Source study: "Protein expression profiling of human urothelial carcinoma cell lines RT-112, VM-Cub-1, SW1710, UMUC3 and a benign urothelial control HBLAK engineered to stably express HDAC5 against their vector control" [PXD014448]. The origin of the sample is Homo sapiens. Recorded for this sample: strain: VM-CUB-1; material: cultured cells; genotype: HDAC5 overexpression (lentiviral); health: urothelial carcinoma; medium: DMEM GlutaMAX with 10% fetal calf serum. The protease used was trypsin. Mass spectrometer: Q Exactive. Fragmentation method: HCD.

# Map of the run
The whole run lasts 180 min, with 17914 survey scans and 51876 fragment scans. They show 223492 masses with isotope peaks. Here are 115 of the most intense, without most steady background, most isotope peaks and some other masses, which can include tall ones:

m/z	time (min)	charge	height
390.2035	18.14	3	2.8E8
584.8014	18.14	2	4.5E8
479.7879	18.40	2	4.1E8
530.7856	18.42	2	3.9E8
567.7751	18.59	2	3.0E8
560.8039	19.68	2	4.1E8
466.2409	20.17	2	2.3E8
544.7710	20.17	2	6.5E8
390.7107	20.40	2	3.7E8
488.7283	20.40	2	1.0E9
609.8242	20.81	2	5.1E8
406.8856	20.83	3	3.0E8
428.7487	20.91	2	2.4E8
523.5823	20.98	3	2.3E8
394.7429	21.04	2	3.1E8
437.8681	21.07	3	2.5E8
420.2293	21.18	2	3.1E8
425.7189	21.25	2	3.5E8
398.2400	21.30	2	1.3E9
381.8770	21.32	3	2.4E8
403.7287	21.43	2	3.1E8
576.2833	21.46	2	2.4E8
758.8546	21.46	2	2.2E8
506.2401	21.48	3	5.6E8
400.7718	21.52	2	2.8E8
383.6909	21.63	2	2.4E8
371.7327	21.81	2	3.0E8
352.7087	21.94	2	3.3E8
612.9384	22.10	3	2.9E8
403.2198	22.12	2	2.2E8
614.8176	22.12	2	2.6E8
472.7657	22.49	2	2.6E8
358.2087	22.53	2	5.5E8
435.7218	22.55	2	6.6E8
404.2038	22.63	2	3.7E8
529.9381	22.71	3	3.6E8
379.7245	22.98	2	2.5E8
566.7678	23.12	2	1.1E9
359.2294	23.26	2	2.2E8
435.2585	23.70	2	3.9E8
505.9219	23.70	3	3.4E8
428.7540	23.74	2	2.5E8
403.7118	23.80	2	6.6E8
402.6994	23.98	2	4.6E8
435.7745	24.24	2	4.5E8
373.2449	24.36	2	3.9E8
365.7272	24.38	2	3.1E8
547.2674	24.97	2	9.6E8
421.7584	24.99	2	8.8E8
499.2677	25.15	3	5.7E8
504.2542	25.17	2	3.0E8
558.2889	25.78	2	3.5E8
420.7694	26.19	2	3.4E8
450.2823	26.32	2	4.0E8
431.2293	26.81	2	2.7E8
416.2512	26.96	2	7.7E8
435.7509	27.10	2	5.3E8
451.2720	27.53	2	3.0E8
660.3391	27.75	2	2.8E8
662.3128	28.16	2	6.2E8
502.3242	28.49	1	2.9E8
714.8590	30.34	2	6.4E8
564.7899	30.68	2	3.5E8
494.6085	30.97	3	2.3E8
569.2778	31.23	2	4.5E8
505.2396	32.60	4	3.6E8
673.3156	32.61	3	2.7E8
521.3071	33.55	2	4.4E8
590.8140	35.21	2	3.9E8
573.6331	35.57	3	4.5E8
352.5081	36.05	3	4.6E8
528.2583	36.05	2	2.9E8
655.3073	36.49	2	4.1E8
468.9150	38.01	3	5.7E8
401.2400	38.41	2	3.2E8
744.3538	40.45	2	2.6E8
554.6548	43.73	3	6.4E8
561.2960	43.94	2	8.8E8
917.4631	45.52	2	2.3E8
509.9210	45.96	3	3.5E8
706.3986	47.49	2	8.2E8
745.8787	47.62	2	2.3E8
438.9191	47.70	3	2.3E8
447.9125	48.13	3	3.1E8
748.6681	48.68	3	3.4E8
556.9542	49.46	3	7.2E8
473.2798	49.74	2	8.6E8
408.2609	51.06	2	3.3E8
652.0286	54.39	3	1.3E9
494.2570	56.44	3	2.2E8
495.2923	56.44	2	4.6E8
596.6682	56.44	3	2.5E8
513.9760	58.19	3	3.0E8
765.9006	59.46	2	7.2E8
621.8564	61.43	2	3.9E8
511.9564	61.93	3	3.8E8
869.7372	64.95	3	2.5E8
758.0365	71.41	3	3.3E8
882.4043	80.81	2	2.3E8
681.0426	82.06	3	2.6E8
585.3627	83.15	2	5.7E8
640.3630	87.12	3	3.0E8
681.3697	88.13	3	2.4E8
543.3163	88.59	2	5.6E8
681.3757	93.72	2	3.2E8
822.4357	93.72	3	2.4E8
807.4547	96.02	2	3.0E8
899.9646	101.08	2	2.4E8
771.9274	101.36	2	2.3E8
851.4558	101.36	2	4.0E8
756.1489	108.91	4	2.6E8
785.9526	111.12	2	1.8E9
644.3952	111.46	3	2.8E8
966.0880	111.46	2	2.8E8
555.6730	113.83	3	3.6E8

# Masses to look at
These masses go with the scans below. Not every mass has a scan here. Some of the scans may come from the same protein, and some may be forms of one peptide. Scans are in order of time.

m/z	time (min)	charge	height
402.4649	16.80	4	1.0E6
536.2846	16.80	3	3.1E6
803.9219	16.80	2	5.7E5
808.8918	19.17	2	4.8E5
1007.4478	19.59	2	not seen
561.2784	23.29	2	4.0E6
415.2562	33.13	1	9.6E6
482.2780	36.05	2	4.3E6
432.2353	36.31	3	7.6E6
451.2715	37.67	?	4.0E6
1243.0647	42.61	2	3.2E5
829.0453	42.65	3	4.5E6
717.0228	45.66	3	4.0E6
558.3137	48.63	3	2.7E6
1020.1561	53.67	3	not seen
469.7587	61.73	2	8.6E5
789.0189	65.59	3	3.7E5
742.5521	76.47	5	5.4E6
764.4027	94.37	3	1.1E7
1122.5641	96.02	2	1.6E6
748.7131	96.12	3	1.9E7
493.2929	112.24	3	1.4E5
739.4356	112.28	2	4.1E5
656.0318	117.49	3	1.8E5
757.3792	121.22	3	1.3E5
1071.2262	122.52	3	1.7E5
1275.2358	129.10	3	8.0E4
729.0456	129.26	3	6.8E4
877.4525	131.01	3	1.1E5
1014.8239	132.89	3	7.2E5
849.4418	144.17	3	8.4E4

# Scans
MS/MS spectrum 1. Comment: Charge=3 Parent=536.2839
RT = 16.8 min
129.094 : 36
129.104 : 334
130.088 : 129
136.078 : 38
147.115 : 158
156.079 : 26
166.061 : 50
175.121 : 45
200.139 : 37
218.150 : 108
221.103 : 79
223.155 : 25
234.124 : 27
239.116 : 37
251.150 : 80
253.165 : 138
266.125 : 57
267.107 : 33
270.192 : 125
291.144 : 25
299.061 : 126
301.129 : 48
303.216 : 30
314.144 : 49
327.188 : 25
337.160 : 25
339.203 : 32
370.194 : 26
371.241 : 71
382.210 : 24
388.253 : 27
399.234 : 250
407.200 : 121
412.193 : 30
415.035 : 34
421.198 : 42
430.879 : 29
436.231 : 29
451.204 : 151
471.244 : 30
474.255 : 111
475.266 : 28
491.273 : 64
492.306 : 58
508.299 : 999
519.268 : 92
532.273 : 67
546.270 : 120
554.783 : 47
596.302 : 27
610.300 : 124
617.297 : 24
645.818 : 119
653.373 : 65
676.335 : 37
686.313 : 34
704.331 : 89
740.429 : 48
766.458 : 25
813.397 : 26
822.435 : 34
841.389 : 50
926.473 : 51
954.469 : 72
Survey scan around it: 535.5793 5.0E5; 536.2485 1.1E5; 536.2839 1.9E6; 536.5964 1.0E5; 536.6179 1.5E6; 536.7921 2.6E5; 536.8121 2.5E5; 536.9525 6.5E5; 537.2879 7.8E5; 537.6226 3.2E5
Identified fragments: y1-NH3 130.088, y1 147.115, y2-H2O 200.139, y2 218.150, y6²⁺ 327.188, int. HQA 337.160, y4 388.253, b8-H2O²⁺ 412.193, b8²⁺ 421.198, y12³⁺ 436.231, b10²⁺ 546.270, b11²⁺ 610.300, b6 617.297, b12²⁺ 645.818, y6 653.373, a7 676.335, b7-H2O 686.313, b7 704.331, y7 766.458, a8 813.397, b8 841.389, a9 926.473, b9 954.469
Likeliest peptide: RGSNTTSHLHQAVAK
How sure: 0.99

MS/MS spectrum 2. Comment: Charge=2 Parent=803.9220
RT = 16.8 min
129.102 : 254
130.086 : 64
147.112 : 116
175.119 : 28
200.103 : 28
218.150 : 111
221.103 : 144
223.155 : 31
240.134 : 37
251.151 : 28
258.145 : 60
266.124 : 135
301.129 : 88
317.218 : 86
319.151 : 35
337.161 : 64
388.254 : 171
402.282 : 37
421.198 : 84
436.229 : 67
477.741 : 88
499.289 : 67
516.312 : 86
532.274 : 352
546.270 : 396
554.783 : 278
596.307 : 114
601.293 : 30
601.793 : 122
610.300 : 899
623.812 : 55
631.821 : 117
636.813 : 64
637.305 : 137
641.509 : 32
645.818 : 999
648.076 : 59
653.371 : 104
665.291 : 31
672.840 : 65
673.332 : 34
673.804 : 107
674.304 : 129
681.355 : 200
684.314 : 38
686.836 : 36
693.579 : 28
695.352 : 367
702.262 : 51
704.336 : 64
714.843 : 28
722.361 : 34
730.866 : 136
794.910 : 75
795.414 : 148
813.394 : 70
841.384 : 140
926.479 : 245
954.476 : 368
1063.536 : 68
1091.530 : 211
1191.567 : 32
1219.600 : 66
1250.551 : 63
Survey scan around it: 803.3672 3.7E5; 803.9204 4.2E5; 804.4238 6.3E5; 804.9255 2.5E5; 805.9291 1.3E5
Same neutral mass as scan 1, at another charge and at about the same time. The peaks in common include that scan's b9, b10²⁺, b11²⁺, b12²⁺, y1, y2, y4 and y6.
Identified fragments: y1-H2O 129.102, y1-NH3 130.086, y1 147.112, int. QA 200.103, y2 218.150, int. HL-CO 223.155, int. HL 251.151, int. HQ 266.124, y3 317.218, int. HQA 337.161, y4 388.254, b8²⁺ 421.198, int. HQAV 436.229, b9²⁺ 477.741, y5-NH3 499.289, y5 516.312, b10²⁺ 546.270, b11-H2O²⁺ 601.293, b11-NH3²⁺ 601.793, b11²⁺ 610.300, b12-H2O²⁺ 636.813, b12-NH3²⁺ 637.305, b12²⁺ 645.818, y6 653.371, b13-NH3²⁺ 686.836, b13²⁺ 695.352, b7 704.336, b14-NH3²⁺ 722.361, b14²⁺ 730.866, parent-H2O²⁺ 794.910, parent-NH3²⁺ 795.414, a8 813.394, b8 841.384, a9 926.479, b9 954.476, a10 1063.536, b10 1091.530, b11 1219.600
Likeliest peptide: RGSNTTSHLHQAVAK
How sure: 0.99

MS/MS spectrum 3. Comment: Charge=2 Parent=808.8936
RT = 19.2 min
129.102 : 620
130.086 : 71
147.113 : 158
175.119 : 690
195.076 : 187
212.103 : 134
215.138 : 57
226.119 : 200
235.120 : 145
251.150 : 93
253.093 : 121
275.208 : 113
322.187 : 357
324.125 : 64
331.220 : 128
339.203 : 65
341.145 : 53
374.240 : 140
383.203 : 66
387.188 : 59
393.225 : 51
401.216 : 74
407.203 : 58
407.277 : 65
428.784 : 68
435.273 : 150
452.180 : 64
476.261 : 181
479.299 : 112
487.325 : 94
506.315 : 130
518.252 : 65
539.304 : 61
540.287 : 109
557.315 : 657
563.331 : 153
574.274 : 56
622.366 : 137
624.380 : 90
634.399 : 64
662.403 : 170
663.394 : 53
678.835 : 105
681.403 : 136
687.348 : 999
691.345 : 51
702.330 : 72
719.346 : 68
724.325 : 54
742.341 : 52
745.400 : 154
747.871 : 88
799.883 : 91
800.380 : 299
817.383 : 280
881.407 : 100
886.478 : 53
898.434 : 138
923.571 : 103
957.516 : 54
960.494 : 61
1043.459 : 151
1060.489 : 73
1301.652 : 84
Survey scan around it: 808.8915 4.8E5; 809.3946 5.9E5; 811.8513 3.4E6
Identified fragments: y1 175.119, int. PQ 226.119, int. HP 235.120, int. LH 251.150, y2 331.220, int. PQL 339.203, b3 341.145, int. PER 383.203, b4-NH3 452.180, int. PQLH 476.261, y8²⁺ 518.252, y4-H2O 539.304, y4-NH3 540.287, y4 557.315, y11-NH3²⁺ 678.835, y11²⁺ 687.348, b6 719.346, int. PEDPER 724.325, parent-H2O²⁺ 799.883, parent-NH3²⁺ 800.380, y7-NH3 881.407, y7 898.434
Likeliest peptide: QDPQLHPEDPERR
How sure: 0.99

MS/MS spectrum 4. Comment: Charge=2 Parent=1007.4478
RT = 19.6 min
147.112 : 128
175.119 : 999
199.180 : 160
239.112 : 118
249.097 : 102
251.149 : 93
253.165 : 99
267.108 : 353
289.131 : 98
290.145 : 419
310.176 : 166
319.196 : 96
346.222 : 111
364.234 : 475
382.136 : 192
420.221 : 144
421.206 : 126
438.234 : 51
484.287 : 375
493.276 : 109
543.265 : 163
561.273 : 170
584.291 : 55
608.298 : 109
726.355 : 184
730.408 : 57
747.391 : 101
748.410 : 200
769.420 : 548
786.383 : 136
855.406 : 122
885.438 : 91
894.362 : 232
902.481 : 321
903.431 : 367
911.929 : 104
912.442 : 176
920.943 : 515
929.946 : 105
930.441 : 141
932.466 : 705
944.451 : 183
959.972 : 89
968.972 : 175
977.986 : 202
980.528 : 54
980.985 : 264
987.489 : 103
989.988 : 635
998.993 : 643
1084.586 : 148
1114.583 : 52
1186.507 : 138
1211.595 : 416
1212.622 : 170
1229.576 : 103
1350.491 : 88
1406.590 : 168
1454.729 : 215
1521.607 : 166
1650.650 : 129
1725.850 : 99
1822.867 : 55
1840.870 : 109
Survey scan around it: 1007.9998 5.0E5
Identified fragments: y1 147.112, a2 199.180, y2 310.176, b3-H2O 346.222, b3 364.234, y3-H2O 420.221, y3-NH3 421.206, y3 438.234, b4 493.276, b5 608.298, y5 726.355, y6 855.406, y14²⁺ 894.362, y9 1186.507, y11 1406.590, y12 1521.607, y13 1650.650
Likeliest peptide: IIHEDGYSEDEC[Carbamidomethyl]KQYK
How sure: 0.99

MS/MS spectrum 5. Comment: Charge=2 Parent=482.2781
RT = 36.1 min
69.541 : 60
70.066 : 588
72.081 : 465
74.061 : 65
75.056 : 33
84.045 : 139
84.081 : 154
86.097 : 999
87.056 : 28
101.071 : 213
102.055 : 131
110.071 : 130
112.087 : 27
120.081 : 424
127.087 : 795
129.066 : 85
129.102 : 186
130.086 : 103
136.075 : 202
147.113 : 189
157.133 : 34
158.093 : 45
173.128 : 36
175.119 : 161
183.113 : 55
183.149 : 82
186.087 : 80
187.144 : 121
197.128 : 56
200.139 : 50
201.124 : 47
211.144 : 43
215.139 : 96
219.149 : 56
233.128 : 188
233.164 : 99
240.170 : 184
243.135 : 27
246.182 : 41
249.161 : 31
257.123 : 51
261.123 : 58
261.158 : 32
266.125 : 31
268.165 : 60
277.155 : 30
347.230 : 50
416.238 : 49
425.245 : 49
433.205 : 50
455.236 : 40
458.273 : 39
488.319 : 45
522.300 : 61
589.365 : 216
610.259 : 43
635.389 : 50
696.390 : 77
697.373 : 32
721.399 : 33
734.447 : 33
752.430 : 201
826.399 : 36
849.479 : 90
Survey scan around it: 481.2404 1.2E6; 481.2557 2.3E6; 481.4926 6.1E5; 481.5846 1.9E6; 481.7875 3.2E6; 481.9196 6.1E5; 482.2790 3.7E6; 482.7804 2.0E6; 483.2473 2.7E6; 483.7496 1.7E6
Identified fragments: imm. P 70.066, imm. V 72.081, imm. T 74.061, imm. K-NH3 84.081, imm. L/I 86.097, a1 127.087, y1-H2O 129.102, y1-NH3 130.086, imm. Y 136.075, y1 147.113, int. VT-CO 173.128, int. VT-H2O 183.113, int. VT 201.124, y4-NH3²⁺ 215.139, a2 240.170, y2 246.182, int. LY-CO 249.161, b2 268.165, int. LY 277.155, y3 347.230, y6 696.390
Likeliest peptide: [Carbamidomethyl]-PLYSVTVK
How sure: 0.35

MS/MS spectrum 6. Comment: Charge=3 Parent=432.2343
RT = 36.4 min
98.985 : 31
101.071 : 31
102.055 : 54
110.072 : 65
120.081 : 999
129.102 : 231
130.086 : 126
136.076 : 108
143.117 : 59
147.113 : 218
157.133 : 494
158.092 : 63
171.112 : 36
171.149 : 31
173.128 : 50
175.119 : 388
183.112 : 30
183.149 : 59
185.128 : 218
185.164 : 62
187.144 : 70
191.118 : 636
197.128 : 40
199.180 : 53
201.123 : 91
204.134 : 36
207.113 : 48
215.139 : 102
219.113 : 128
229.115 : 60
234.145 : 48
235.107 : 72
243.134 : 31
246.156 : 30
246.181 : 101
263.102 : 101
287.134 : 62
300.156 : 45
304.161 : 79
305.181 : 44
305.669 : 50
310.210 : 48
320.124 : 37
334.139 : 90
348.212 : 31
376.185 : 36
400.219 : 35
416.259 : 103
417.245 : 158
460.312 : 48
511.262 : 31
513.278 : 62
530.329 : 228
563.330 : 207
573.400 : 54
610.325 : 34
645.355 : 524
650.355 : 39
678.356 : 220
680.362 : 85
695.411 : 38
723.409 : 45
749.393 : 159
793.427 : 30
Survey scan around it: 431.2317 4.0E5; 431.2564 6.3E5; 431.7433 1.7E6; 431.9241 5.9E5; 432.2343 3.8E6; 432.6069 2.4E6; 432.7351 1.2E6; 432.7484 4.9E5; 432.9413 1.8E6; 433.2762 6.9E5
Identified fragments: imm. Q 101.071, imm. E 102.055, y1-NH3 158.092, y1 175.119, b5²⁺ 305.669, b4 513.278, b5 610.325, b6 723.409
Likeliest peptide: NLREPIGPDQR
How sure: 0.60

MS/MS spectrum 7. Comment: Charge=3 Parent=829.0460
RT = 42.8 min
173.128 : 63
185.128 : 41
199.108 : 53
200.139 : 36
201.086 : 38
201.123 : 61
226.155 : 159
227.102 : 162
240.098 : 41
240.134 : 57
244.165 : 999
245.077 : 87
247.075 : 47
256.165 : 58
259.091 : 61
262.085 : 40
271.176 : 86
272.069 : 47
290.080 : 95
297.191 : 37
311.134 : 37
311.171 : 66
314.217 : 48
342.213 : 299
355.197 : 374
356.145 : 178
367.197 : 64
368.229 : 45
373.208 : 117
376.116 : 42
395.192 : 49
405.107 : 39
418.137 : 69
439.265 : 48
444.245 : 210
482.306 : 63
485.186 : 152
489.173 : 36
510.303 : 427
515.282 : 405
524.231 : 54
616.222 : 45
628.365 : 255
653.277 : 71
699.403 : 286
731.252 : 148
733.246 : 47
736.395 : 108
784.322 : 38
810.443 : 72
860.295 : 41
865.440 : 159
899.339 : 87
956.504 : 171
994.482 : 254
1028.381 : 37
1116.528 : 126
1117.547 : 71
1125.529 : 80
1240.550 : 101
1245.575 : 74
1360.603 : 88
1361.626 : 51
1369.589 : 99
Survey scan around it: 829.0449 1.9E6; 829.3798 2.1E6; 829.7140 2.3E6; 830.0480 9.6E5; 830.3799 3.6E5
Identified fragments: int. AL 185.128, int. PE-CO 199.108, b2 200.139, int. AE 201.086, y2-H2O 226.155, int. PE 227.102, int. AAP 240.134, y2 244.165, int. DE 245.077, int. MD 247.075, int. ALA 256.165, int. EE 259.091, int. EC[Carbamidomethyl]-CO 262.085, b3 271.176, int. EC[Carbamidomethyl]-H2O 272.069, int. EC[Carbamidomethyl] 290.080, int. AAAP 311.171, a4 314.217, b4 342.213, y3-H2O 355.197, int. PEE 356.145, y3 373.208, int. EMD 376.116, int. PAPE 395.192, int. DEC[Carbamidomethyl] 405.107, int. C[Carbamidomethyl]EQ 418.137, b5 439.265, y4 444.245, a6 482.306, int. PEEE 485.186, int. C[Carbamidomethyl]EQA 489.173, b6 510.303, y5 515.282, int. PAPEE 524.231, y6 628.365, int. PAPEEE 653.277, y7 699.403, int. PEEEMD 731.252, b8 736.395, b9 865.440, y9 956.504, b10 994.482, y10 1116.528, b11 1125.529, b12 1240.550, y11 1245.575, y12 1360.603, b13 1369.589
Likeliest peptide: KAAAPAPEEEMDEC[Carbamidomethyl]EQALAAEPK
How sure: 0.99

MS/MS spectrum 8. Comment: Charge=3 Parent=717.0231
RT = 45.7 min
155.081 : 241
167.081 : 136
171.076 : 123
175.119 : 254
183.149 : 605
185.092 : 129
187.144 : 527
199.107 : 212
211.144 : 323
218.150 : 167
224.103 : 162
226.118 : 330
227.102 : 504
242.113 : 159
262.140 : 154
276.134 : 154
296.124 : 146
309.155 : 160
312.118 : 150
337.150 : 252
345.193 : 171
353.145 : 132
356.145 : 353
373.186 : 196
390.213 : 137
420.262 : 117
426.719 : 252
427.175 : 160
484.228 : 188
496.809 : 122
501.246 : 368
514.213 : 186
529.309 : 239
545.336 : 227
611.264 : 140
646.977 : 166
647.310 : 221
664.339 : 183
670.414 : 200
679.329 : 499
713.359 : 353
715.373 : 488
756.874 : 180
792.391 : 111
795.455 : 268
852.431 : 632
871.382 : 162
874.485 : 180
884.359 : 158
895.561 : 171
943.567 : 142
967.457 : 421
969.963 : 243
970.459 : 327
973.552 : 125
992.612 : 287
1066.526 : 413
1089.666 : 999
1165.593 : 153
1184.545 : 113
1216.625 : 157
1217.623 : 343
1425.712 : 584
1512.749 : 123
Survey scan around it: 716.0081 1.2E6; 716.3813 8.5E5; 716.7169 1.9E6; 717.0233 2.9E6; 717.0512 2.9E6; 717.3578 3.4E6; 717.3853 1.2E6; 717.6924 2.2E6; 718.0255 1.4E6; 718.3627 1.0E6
Identified fragments: y1 175.119, a2 183.149, b2 211.144, int. SGP-H2O 224.103, int. SGP 242.113, int. PEE 356.145, y8²⁺ 426.719, y9²⁺ 484.228, int. PEEAS 514.213, y5 529.309, int. PPEEAS 611.264, y18³⁺ 646.977, y18³⁺ iso1 647.310, y19³⁺ 679.329, y13²⁺ 713.359, y7 715.373, y14²⁺ 756.874, y15²⁺ 792.391, y8 852.431, y9 967.457, y18²⁺ 969.963, y18²⁺ iso1 970.459, y10 1066.526, y11 1165.593, y13 1425.712, y14 1512.749
Likeliest peptide: LPPEEASPYVVDHGESGPLR
How sure: 0.99

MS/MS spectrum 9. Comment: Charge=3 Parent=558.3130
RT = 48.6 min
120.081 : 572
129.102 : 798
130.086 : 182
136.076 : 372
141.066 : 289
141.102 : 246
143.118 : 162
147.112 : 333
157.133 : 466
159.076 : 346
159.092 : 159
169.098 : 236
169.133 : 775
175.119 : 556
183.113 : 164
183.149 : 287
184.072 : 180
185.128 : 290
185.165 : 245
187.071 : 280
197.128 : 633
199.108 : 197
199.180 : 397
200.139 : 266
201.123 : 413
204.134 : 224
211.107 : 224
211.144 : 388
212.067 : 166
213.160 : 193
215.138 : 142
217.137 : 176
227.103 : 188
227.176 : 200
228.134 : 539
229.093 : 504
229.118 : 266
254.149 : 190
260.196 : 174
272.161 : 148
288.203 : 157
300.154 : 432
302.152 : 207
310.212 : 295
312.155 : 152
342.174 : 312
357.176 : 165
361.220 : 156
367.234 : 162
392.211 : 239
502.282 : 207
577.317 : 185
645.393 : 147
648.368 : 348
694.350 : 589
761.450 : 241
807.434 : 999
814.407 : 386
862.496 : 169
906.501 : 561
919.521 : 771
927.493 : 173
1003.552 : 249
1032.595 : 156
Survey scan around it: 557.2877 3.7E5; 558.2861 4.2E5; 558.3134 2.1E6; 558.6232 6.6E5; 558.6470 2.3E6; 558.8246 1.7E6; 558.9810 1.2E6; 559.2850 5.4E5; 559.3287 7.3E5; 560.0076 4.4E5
Identified fragments: y1-H2O 129.102, y1-NH3 130.086, y1 147.112, a2 159.076, b2 187.071, a3 272.161, b3 300.154, y4 392.211, y6 648.368, y7 761.450, y8 862.496, y9 919.521, y10 1032.595
Likeliest peptide: ADLINNLGTIAK[Carbamidomethyl]SGTK
How sure: 0.70

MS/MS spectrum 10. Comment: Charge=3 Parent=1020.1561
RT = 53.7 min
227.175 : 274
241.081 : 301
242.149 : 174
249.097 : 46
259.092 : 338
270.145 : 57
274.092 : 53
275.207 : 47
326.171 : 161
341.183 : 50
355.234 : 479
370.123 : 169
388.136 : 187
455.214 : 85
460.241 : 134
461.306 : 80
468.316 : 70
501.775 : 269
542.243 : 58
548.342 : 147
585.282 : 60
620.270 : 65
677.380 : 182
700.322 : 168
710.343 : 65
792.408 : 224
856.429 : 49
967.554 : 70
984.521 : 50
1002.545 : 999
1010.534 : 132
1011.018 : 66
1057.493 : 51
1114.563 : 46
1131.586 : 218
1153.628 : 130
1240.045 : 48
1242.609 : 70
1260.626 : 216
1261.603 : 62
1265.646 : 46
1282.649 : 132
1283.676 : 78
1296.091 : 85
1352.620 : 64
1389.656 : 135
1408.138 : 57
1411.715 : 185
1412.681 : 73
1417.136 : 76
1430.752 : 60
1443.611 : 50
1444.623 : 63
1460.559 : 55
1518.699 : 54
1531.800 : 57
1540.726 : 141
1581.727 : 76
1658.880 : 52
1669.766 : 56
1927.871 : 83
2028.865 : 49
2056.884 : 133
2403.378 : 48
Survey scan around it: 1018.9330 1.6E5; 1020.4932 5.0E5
Identified fragments: b2 227.175, int. EE-H2O 241.081, int. LQ 242.149, int. EE 259.092, y2 275.207, int. PLD 326.171, b3 355.234, int. EEE-H2O 370.123, int. EEE 388.136, int. EPLD 455.214, y4 461.306, b4 468.316, y9²⁺ 501.775, int. PLDES 542.243, y5 548.342, y6 677.380, y7 792.408, b8 967.554, y9-H2O 984.521, y9 1002.545, y10-NH3 1114.563, y10 1131.586, b10 1153.628, y11-H2O 1242.609, y11 1260.626, b11-NH3 1265.646, b11 1282.649, y22²⁺ 1296.091, y23²⁺ 1352.620, y12 1389.656, y24-NH3²⁺ 1408.138, b12 1411.715, y13 1518.699, b13 1540.726, b14 1669.766, b16 1927.871, b17 2056.884
Likeliest peptide: LLQIIDRDGEEEEEEEEPLDESSVKK
How sure: 0.99

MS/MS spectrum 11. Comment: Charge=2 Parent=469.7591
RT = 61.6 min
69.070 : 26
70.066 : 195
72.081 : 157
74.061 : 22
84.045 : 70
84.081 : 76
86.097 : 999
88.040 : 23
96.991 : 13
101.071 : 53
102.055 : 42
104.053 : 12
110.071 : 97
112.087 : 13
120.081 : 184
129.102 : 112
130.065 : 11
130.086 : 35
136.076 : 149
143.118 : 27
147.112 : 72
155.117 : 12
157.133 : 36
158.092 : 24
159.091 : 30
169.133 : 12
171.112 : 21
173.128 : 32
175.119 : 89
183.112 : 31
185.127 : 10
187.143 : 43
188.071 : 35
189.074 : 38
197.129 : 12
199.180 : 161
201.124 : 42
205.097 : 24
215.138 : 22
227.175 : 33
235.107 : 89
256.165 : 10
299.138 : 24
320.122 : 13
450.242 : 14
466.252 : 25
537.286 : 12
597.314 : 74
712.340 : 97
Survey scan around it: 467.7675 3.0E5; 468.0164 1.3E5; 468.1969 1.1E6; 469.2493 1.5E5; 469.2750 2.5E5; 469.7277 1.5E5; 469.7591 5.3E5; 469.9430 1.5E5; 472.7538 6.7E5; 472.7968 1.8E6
Identified fragments: imm. L/I 86.097, imm. D 88.040, imm. R-NH3 112.087, imm. F 120.081, y1-NH3 158.092, y1 175.119, a2 199.180, int. FG 205.097, b2 227.175, int. DFG 320.122, y4 450.242, y5 597.314, y6 712.340
Likeliest peptide: IIDFGFAR
How sure: 0.98

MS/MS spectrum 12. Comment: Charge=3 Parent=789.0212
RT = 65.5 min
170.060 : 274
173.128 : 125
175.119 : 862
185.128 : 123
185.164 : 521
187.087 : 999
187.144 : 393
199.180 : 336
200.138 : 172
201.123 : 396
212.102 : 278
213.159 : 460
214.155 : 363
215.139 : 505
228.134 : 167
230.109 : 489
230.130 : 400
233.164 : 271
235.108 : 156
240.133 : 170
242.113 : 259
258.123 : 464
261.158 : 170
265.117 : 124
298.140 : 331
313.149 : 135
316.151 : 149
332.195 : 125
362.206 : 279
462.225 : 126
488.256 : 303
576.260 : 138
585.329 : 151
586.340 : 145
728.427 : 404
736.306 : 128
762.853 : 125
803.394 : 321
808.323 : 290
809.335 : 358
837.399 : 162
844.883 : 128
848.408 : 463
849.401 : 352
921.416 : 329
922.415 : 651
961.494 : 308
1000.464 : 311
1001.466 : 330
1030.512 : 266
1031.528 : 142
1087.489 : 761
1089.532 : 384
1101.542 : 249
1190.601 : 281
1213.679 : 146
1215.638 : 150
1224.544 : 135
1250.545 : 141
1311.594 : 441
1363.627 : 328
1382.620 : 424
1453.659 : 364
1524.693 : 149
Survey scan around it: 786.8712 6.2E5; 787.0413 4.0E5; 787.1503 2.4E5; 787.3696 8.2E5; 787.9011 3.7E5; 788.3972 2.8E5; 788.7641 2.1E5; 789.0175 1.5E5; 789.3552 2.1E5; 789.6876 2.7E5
Identified fragments: y1 175.119, a2 230.130, b2 258.123, y4 488.256, y13²⁺ 762.853, y6 837.399, y7 1000.464, y7 iso1 1001.466, y8 1087.489, y9 1224.544, y10 1311.594, y11 1382.620, y12 1453.659, y13 1524.693
Likeliest peptide: AWQEYYAAASHSYYWNAQR
How sure: 0.98
Likely interfering peptide: DTVATQLSEAVDATR, charge 2, m/z 788.89; its peaks: b3 316.151, y8 848.408, y9 961.494, y11 1190.601

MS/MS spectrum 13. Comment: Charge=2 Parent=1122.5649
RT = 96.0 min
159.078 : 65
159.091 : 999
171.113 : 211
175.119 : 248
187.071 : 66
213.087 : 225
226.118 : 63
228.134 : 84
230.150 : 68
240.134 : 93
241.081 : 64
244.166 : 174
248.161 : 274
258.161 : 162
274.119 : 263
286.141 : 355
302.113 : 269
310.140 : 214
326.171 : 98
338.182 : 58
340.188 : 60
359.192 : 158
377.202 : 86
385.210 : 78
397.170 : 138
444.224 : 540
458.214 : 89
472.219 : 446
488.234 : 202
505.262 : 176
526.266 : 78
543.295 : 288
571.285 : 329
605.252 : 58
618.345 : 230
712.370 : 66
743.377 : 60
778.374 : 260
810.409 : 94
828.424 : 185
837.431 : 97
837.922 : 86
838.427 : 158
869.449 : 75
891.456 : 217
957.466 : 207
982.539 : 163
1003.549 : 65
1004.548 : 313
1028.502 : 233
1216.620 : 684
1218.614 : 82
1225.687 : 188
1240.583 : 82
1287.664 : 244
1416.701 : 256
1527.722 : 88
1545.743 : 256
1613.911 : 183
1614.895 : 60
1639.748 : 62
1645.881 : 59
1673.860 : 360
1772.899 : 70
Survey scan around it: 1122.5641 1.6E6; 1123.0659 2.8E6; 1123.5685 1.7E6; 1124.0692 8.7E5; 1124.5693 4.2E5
Identified fragments: imm. W 159.091, b2 171.113, int. PD 213.087, y2-H2O 230.150, y2 248.161, int. LC[Carbamidomethyl] 274.119, b3 286.141, int. DW 302.113, int. PDI 326.171, y3-H2O 359.192, y3 377.202, a4 444.224, b4 472.219, y4-NH3 488.234, y4 505.262, a5 543.295, b5 571.285, y5 618.345, int. PDILC[Carbamidomethyl]L 712.370, y6 778.374, b7-H2O 810.409, b7 828.424, y14²⁺ 837.431, y7 891.456, b8 957.466, y8 1004.548, b9 1028.502, y10 1216.620, b11 1240.583, y11 1287.664, y12 1416.701, y13-H2O 1527.722, y13 1545.743, y15 1772.899
Likeliest peptide: GLDWVKEEAPDILC[Carbamidomethyl]LQETK
How sure: 0.99

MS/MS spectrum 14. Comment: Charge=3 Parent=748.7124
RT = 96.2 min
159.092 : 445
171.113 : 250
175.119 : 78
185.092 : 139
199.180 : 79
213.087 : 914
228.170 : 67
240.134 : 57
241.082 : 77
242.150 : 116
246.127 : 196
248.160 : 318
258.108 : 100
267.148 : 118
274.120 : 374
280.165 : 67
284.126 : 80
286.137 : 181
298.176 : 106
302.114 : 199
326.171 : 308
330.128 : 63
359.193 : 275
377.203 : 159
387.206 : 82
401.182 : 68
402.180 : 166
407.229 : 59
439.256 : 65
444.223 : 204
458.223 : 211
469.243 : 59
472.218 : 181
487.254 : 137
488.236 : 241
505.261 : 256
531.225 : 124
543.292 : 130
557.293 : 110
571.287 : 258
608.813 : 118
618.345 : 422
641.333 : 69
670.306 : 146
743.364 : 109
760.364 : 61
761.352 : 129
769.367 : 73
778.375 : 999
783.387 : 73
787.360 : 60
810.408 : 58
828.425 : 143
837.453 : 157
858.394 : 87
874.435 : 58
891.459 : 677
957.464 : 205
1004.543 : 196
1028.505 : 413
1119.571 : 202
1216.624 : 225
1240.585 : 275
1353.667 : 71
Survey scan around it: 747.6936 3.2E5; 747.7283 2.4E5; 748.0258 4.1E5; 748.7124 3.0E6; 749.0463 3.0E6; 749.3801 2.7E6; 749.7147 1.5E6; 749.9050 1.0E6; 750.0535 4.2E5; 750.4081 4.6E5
Same neutral mass as scan 13, at another charge and at about the same time. Shared peaks include scan 13's y2, y3, y4, y5, y6, y7, y8 and y10.
Identified fragments: imm. W 159.092, b2 171.113, int. PD-CO 185.092, int. PD 213.087, int. VK 228.170, int. LQ 242.150, int. LC[Carbamidomethyl]-CO 246.127, y2 248.160, int. QE 258.108, int. LC[Carbamidomethyl] 274.120, int. APD 284.126, b3 286.137, int. DW 302.114, int. PDI 326.171, int. EEA 330.128, y3-H2O 359.193, y3 377.203, int. ILC[Carbamidomethyl] 387.206, int. DWV 401.182, int. C[Carbamidomethyl]LQ 402.180, int. PDIL 439.256, a4 444.223, int. KEEA 458.223, b4 472.218, y4-H2O 487.254, y4-NH3 488.236, y4 505.261, int. C[Carbamidomethyl]LQE 531.225, a5 543.292, b5 571.287, y10²⁺ 608.813, y5 618.345, y6-H2O 760.364, y6-NH3 761.352, y6 778.375, b7-H2O 810.408, b7 828.425, y7-NH3 874.435, y7 891.459, b8 957.464, y8 1004.543, b9 1028.505, y9 1119.571, y10 1216.624, b11 1240.585, b12 1353.667
Likeliest peptide: GLDWVKEEAPDILC[Carbamidomethyl]LQETK
How sure: 0.99

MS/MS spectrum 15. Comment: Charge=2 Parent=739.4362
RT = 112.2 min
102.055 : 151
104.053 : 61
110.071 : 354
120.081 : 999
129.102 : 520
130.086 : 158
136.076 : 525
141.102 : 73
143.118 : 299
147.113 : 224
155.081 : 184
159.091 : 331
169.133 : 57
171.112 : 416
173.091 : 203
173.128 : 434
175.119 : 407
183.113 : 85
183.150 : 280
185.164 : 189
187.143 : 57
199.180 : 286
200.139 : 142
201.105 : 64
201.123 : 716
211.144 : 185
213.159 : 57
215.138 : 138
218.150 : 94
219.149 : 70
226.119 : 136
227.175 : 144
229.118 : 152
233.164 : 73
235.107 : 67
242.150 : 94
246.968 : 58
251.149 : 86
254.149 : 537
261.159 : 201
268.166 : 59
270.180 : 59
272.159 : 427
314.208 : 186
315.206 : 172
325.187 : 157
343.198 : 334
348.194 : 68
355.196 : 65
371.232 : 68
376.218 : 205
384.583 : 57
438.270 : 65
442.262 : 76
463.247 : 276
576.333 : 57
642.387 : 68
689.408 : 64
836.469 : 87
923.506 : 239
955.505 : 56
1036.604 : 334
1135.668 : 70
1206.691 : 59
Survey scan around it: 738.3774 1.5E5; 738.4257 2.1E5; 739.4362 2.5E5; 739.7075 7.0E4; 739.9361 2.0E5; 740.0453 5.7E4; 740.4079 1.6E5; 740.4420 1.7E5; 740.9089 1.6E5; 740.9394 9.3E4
Identified fragments: imm. F 120.081, y1-H2O 129.102, y1-NH3 130.086, int. VA-CO 143.118, y1 147.113, b2-H2O 155.081, int. VA 171.112, b2 173.091, int. VL-CO 185.164, int. IL-CO 199.180, y2-H2O 200.139, y2-NH3 201.123, int. VL 213.159, y2 218.150, int. IL 227.175, int. FI-CO 233.164, int. SF 235.107, b3-H2O 254.149, int. FI 261.159, int. VAV 270.180, b3 272.159, int. ILS 314.208, b4-H2O 325.187, b4 343.198, y4 376.218, b5 442.262, y5 463.247, y6 576.333, b7 642.387, y7 689.408, y9 923.506, y10 1036.604, y11 1135.668, y12 1206.691
Likeliest peptide: ATVAVLSFILSSAAK
How sure: 0.99

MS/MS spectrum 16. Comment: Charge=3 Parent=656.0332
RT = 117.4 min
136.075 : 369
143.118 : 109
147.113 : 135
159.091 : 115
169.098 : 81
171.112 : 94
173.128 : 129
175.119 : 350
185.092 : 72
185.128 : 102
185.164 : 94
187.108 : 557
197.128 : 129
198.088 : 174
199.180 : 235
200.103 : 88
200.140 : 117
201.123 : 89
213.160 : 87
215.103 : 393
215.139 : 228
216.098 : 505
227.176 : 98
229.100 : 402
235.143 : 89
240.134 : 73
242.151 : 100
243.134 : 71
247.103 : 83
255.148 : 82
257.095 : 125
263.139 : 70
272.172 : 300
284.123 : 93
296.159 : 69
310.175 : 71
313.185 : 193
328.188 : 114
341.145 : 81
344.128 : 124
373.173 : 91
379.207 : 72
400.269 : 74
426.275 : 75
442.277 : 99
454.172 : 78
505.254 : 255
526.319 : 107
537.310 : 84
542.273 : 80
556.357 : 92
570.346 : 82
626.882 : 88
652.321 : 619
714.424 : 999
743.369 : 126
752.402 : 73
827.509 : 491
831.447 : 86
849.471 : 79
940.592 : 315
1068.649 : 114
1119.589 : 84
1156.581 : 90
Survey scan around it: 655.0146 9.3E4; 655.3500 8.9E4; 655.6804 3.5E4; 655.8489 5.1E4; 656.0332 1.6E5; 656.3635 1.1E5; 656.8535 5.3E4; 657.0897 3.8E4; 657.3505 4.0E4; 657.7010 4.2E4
Identified fragments: y1 175.119, int. GTG-H2O 198.088, int. GTG 216.098, a2 229.100, y2-NH3 255.148, b2 257.095, y2 272.172, int. LAQ 313.185, b3 344.128, y3 400.269, b4-H2O 454.172, y10-NH3²⁺ 526.319, y5 556.357, y11²⁺ 570.346, y7 714.424, y8 827.509, y9 940.592, y10 1068.649
Likeliest peptide: C[Pyro-carbamidomethyl]ISQLELAQLIGTGVKPR
How sure: 0.75

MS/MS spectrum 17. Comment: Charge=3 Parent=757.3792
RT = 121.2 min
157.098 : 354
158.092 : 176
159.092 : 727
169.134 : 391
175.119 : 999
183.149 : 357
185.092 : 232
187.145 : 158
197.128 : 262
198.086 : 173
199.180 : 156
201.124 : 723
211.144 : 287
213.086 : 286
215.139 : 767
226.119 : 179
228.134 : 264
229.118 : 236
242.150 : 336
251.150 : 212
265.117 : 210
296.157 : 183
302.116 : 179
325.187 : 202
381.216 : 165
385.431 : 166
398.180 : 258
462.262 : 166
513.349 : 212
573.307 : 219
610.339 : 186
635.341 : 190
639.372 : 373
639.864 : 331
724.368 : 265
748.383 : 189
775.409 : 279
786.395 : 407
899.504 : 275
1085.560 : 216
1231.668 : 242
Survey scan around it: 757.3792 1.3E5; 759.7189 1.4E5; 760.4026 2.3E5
Identified fragments: no ion series assigned
Likeliest peptide: unidentified

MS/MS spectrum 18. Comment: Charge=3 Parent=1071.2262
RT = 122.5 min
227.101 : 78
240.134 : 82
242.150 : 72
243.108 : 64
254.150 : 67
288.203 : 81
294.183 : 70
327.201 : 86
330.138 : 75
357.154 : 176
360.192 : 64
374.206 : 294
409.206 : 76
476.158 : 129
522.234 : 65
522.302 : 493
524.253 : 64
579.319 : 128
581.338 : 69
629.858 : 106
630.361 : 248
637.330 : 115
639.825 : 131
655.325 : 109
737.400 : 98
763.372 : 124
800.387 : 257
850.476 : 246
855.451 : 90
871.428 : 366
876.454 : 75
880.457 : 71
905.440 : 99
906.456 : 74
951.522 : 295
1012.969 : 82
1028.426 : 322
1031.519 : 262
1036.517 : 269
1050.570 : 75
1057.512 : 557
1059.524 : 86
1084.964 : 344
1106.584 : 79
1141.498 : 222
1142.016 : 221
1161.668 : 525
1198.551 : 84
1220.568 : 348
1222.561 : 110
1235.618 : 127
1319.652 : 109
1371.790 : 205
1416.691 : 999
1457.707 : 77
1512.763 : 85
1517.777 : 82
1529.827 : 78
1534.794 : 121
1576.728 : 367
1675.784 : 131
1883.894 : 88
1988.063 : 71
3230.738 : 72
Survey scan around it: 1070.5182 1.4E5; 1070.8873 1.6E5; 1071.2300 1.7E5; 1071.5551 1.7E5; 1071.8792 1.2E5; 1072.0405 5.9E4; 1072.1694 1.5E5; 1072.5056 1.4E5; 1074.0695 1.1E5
Identified fragments: y2 288.203, b7-H2O²⁺ 360.192, int. PLY 374.206, y4 522.302, b11²⁺ 581.338, b12²⁺ 629.858, b12²⁺ iso1 630.361, y5 637.330, b7 737.400, y6 800.387, b8 850.476, y7 871.428, b9 951.522, y8 1057.512, b11 1161.668, y9 1220.568, y10 1319.652, b13 1371.790, y11 1416.691, y12 1576.728, y13 1675.784
Likeliest peptide: TILSQGHLTPLPLYVC[Carbamidomethyl]PVYWAYDYALR with an M+2 precursor
How sure: 0.99

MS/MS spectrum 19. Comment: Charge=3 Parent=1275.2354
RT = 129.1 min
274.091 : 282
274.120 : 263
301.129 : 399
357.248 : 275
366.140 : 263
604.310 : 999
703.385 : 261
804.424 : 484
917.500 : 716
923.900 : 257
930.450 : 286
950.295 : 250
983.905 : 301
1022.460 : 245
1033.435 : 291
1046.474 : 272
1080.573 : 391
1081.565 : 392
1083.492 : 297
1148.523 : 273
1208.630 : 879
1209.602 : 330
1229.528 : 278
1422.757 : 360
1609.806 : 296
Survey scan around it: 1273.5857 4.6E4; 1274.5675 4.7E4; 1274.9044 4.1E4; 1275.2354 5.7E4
Identified fragments: int. C[Carbamidomethyl]L 274.120, int. NW 301.129, y3 357.248, y5 604.310, y7 804.424, y8 917.500, y9 1080.573, y10 1208.630, y12 1422.757
Likeliest peptide: LIEC[Carbamidomethyl]TDTFC[Carbamidomethyl]TYDDYNWDWTLQYLTVSC[Carbamidomethyl]LPK with an M+3 precursor
How sure: 0.75
Alternative assignments: LIEC[Carbamidomethyl]TDTFC[Carbamidomethyl]TYDDYN[Deamidated]WDWTLQYLTVSC[Carbamidomethyl]LPK with an M+2 precursor 0.15
Deamidation and a 13C precursor both add about 1 Da.

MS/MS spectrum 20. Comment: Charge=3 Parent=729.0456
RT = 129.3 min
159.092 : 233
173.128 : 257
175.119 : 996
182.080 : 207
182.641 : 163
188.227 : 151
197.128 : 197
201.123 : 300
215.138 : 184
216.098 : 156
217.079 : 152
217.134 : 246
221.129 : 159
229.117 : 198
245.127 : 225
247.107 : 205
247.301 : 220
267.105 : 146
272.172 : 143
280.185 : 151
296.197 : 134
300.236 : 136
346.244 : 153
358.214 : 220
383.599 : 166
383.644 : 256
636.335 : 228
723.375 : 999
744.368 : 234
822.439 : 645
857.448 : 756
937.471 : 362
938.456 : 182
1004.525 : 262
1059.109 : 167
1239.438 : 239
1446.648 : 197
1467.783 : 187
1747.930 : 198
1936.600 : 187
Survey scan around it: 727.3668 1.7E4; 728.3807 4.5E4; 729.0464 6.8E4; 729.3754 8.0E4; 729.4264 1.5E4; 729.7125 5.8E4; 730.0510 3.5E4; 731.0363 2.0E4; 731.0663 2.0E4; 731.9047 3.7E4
Identified fragments: y1 175.119, int. ID-CO 201.123, a2 217.134, int. ID 229.117, b2 245.127, y5 636.335, y6 723.375, b7 744.368, y7 822.439, b8 857.448, y8 937.471, b9 1004.525
Likeliest peptide: FPSPPAFIFMIDVSYNAIR
How sure: 0.99

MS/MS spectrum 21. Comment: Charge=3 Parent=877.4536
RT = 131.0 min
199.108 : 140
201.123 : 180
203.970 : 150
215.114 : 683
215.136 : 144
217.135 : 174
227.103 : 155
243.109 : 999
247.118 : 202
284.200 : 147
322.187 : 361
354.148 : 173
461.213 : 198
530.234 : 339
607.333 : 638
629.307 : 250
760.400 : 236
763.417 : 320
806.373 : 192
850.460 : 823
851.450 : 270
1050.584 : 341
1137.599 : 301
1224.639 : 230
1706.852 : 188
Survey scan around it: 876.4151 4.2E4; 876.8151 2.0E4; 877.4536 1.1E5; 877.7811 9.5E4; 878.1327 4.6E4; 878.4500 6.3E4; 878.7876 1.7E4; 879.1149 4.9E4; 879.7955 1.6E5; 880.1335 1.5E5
Identified fragments: int. SI 201.123, a2 215.114, b2 243.109, y2 322.187, b4 461.213, b5-H2O 530.234, y4 607.333, b6-H2O 629.307, b7 760.400, y6 763.417, y7 850.460, y9 1050.584, y10 1137.599, y11 1224.639
Likeliest peptide: [Carbamidomethyl]-NAFASVILFGTNNSSSISGVWVFR
How sure: 0.40

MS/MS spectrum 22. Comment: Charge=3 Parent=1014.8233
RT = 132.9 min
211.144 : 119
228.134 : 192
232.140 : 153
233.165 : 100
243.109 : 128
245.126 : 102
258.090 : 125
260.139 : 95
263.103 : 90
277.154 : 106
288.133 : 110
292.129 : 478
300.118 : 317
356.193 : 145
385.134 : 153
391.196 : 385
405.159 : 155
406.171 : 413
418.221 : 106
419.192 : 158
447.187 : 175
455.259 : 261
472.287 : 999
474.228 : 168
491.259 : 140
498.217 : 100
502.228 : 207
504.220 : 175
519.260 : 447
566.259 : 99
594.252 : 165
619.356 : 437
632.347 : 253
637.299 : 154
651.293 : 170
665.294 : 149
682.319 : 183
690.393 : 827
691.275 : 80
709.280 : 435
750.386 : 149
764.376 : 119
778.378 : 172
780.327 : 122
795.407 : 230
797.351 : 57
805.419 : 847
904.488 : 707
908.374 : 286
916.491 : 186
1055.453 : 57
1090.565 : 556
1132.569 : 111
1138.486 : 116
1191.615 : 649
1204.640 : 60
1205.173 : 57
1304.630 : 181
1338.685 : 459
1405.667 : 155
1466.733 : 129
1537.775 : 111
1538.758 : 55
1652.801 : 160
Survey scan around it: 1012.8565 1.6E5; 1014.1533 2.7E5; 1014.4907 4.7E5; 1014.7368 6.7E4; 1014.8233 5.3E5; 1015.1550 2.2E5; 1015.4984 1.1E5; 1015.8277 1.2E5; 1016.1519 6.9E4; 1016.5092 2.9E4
Identified fragments: int. IP 211.144, y4-NH3²⁺ 228.134, int. QN 243.109, y2-NH3 245.126, int. TW-CO 260.139, int. DF 263.103, int. LY 277.154, int. TW 288.133, b2 292.129, int. PSD 300.118, int. QNL 356.193, int. NLY 391.196, b3 406.171, int. PSDF 447.187, y4-NH3 455.259, y4 472.287, a4 491.259, b4-NH3 502.228, b4 519.260, int. PSDFF 594.252, y5 619.356, b5-NH3 665.294, b5 682.319, y6 690.393, int. PSDFFD 709.280, b6-NH3 778.378, b6 795.407, y7 805.419, y8 904.488, y9 1090.565, y10 1191.615, y11 1338.685, y12 1466.733, y13 1537.775, y14 1652.801
Likeliest peptide: YQNLYIPSDFFDAQFTWVDAFPLSR with an M+2 precursor
How sure: 0.90

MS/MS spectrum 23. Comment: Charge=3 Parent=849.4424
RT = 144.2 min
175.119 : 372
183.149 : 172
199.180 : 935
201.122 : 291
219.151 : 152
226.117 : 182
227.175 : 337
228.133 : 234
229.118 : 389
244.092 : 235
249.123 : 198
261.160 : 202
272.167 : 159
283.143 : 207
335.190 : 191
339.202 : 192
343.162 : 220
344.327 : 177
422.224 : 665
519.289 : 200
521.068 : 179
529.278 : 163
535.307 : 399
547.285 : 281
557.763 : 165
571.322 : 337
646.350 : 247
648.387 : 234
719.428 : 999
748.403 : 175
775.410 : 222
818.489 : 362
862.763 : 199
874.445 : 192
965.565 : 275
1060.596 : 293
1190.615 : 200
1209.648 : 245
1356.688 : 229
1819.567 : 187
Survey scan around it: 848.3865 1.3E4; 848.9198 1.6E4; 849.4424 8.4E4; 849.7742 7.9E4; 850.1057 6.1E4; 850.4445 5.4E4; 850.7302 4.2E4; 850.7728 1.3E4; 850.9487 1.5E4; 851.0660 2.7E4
Identified fragments: int. II-CO 199.180, int. IS 201.122, b2-H2O 226.117, int. II 227.175, int. VE 229.118, int. TF 249.123, b3-H2O 283.143, y3 335.190, int. EVN 343.162, y4 422.224, a5 519.289, b5-H2O 529.278, y5 535.307, b5 547.285, b6 646.350, y6 648.387, y7 719.428, b7 775.410, y8 818.489, y9 965.565, b11 1190.615, y11 1209.648, y12 1356.688
Likeliest peptide: DKGFVVEVNTTFEDFVAIISSTK
How sure: 0.99

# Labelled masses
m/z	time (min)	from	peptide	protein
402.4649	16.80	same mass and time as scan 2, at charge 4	RGSNTTSHLHQAVAK	UQCRC2
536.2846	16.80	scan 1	RGSNTTSHLHQAVAK	UQCRC2
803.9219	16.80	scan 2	RGSNTTSHLHQAVAK	UQCRC2
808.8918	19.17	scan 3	QDPQLHPEDPERR	MRPL28
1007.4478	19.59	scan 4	IIHEDGYSEDEC[Carbamidomethyl]KQYK	GNAI3
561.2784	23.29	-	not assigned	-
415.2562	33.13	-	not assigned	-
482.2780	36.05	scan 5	[Carbamidomethyl]-PLYSVTVK (only a guess)	USP14, if the peptide is right
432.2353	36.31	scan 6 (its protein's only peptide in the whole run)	NLREPIGPDQR (uncertain)	BCL9, if the peptide is right (rests on one peptide)
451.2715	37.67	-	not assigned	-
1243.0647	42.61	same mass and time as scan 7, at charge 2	KAAAPAPEEEMDEC[Carbamidomethyl]EQALAAEPK	EEF1G
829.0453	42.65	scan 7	KAAAPAPEEEMDEC[Carbamidomethyl]EQALAAEPK	EEF1G
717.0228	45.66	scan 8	LPPEEASPYVVDHGESGPLR	SEC24C
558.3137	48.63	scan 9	ADLINNLGTIAK[Carbamidomethyl]SGTK (uncertain)	HSP90AA1 (or a close relative), if the peptide is right
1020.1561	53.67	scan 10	LLQIIDRDGEEEEEEEEPLDESSVKK	CTNNBL1
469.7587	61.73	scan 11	IIDFGFAR	RPS6KA4 (or a close relative)
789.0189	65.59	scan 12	AWQEYYAAASHSYYWNAQR	DDX20
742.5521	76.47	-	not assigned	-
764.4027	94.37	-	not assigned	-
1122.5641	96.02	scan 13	GLDWVKEEAPDILC[Carbamidomethyl]LQETK	APEX1
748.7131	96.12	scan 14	GLDWVKEEAPDILC[Carbamidomethyl]LQETK	APEX1
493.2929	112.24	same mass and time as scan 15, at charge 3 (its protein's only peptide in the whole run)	ATVAVLSFILSSAAK	COMMD4 (rests on one peptide)
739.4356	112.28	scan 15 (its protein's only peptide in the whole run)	ATVAVLSFILSSAAK	COMMD4 (rests on one peptide)
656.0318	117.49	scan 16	C[Pyro-carbamidomethyl]ISQLELAQLIGTGVKPR (uncertain)	ARFGEF1, if the peptide is right
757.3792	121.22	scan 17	not assigned	-
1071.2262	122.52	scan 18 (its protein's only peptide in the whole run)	TILSQGHLTPLPLYVC[Carbamidomethyl]PVYWAYDYALR with an M+2 precursor	POLE2 (rests on one peptide)
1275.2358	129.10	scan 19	LIEC[Carbamidomethyl]TDTFC[Carbamidomethyl]TYDDYNWDWTLQYLTVSC[Carbamidomethyl]LPK with an M+3 precursor (uncertain)	MGAT2
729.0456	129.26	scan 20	FPSPPAFIFMIDVSYNAIR	SEC24C
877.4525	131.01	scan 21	[Carbamidomethyl]-NAFASVILFGTNNSSSISGVWVFR (only a guess)	EEF1G, if the peptide is right
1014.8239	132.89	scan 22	YQNLYIPSDFFDAQFTWVDAFPLSR with an M+2 precursor	-
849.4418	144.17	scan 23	DKGFVVEVNTTFEDFVAIISSTK	PRPF40A

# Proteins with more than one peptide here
- Scans 8 and 20: 2 peptides of Protein transport protein Sec24C (SEC24C, P53992). These scans cover residues 405-424 and 498-516 of its 1094 residues.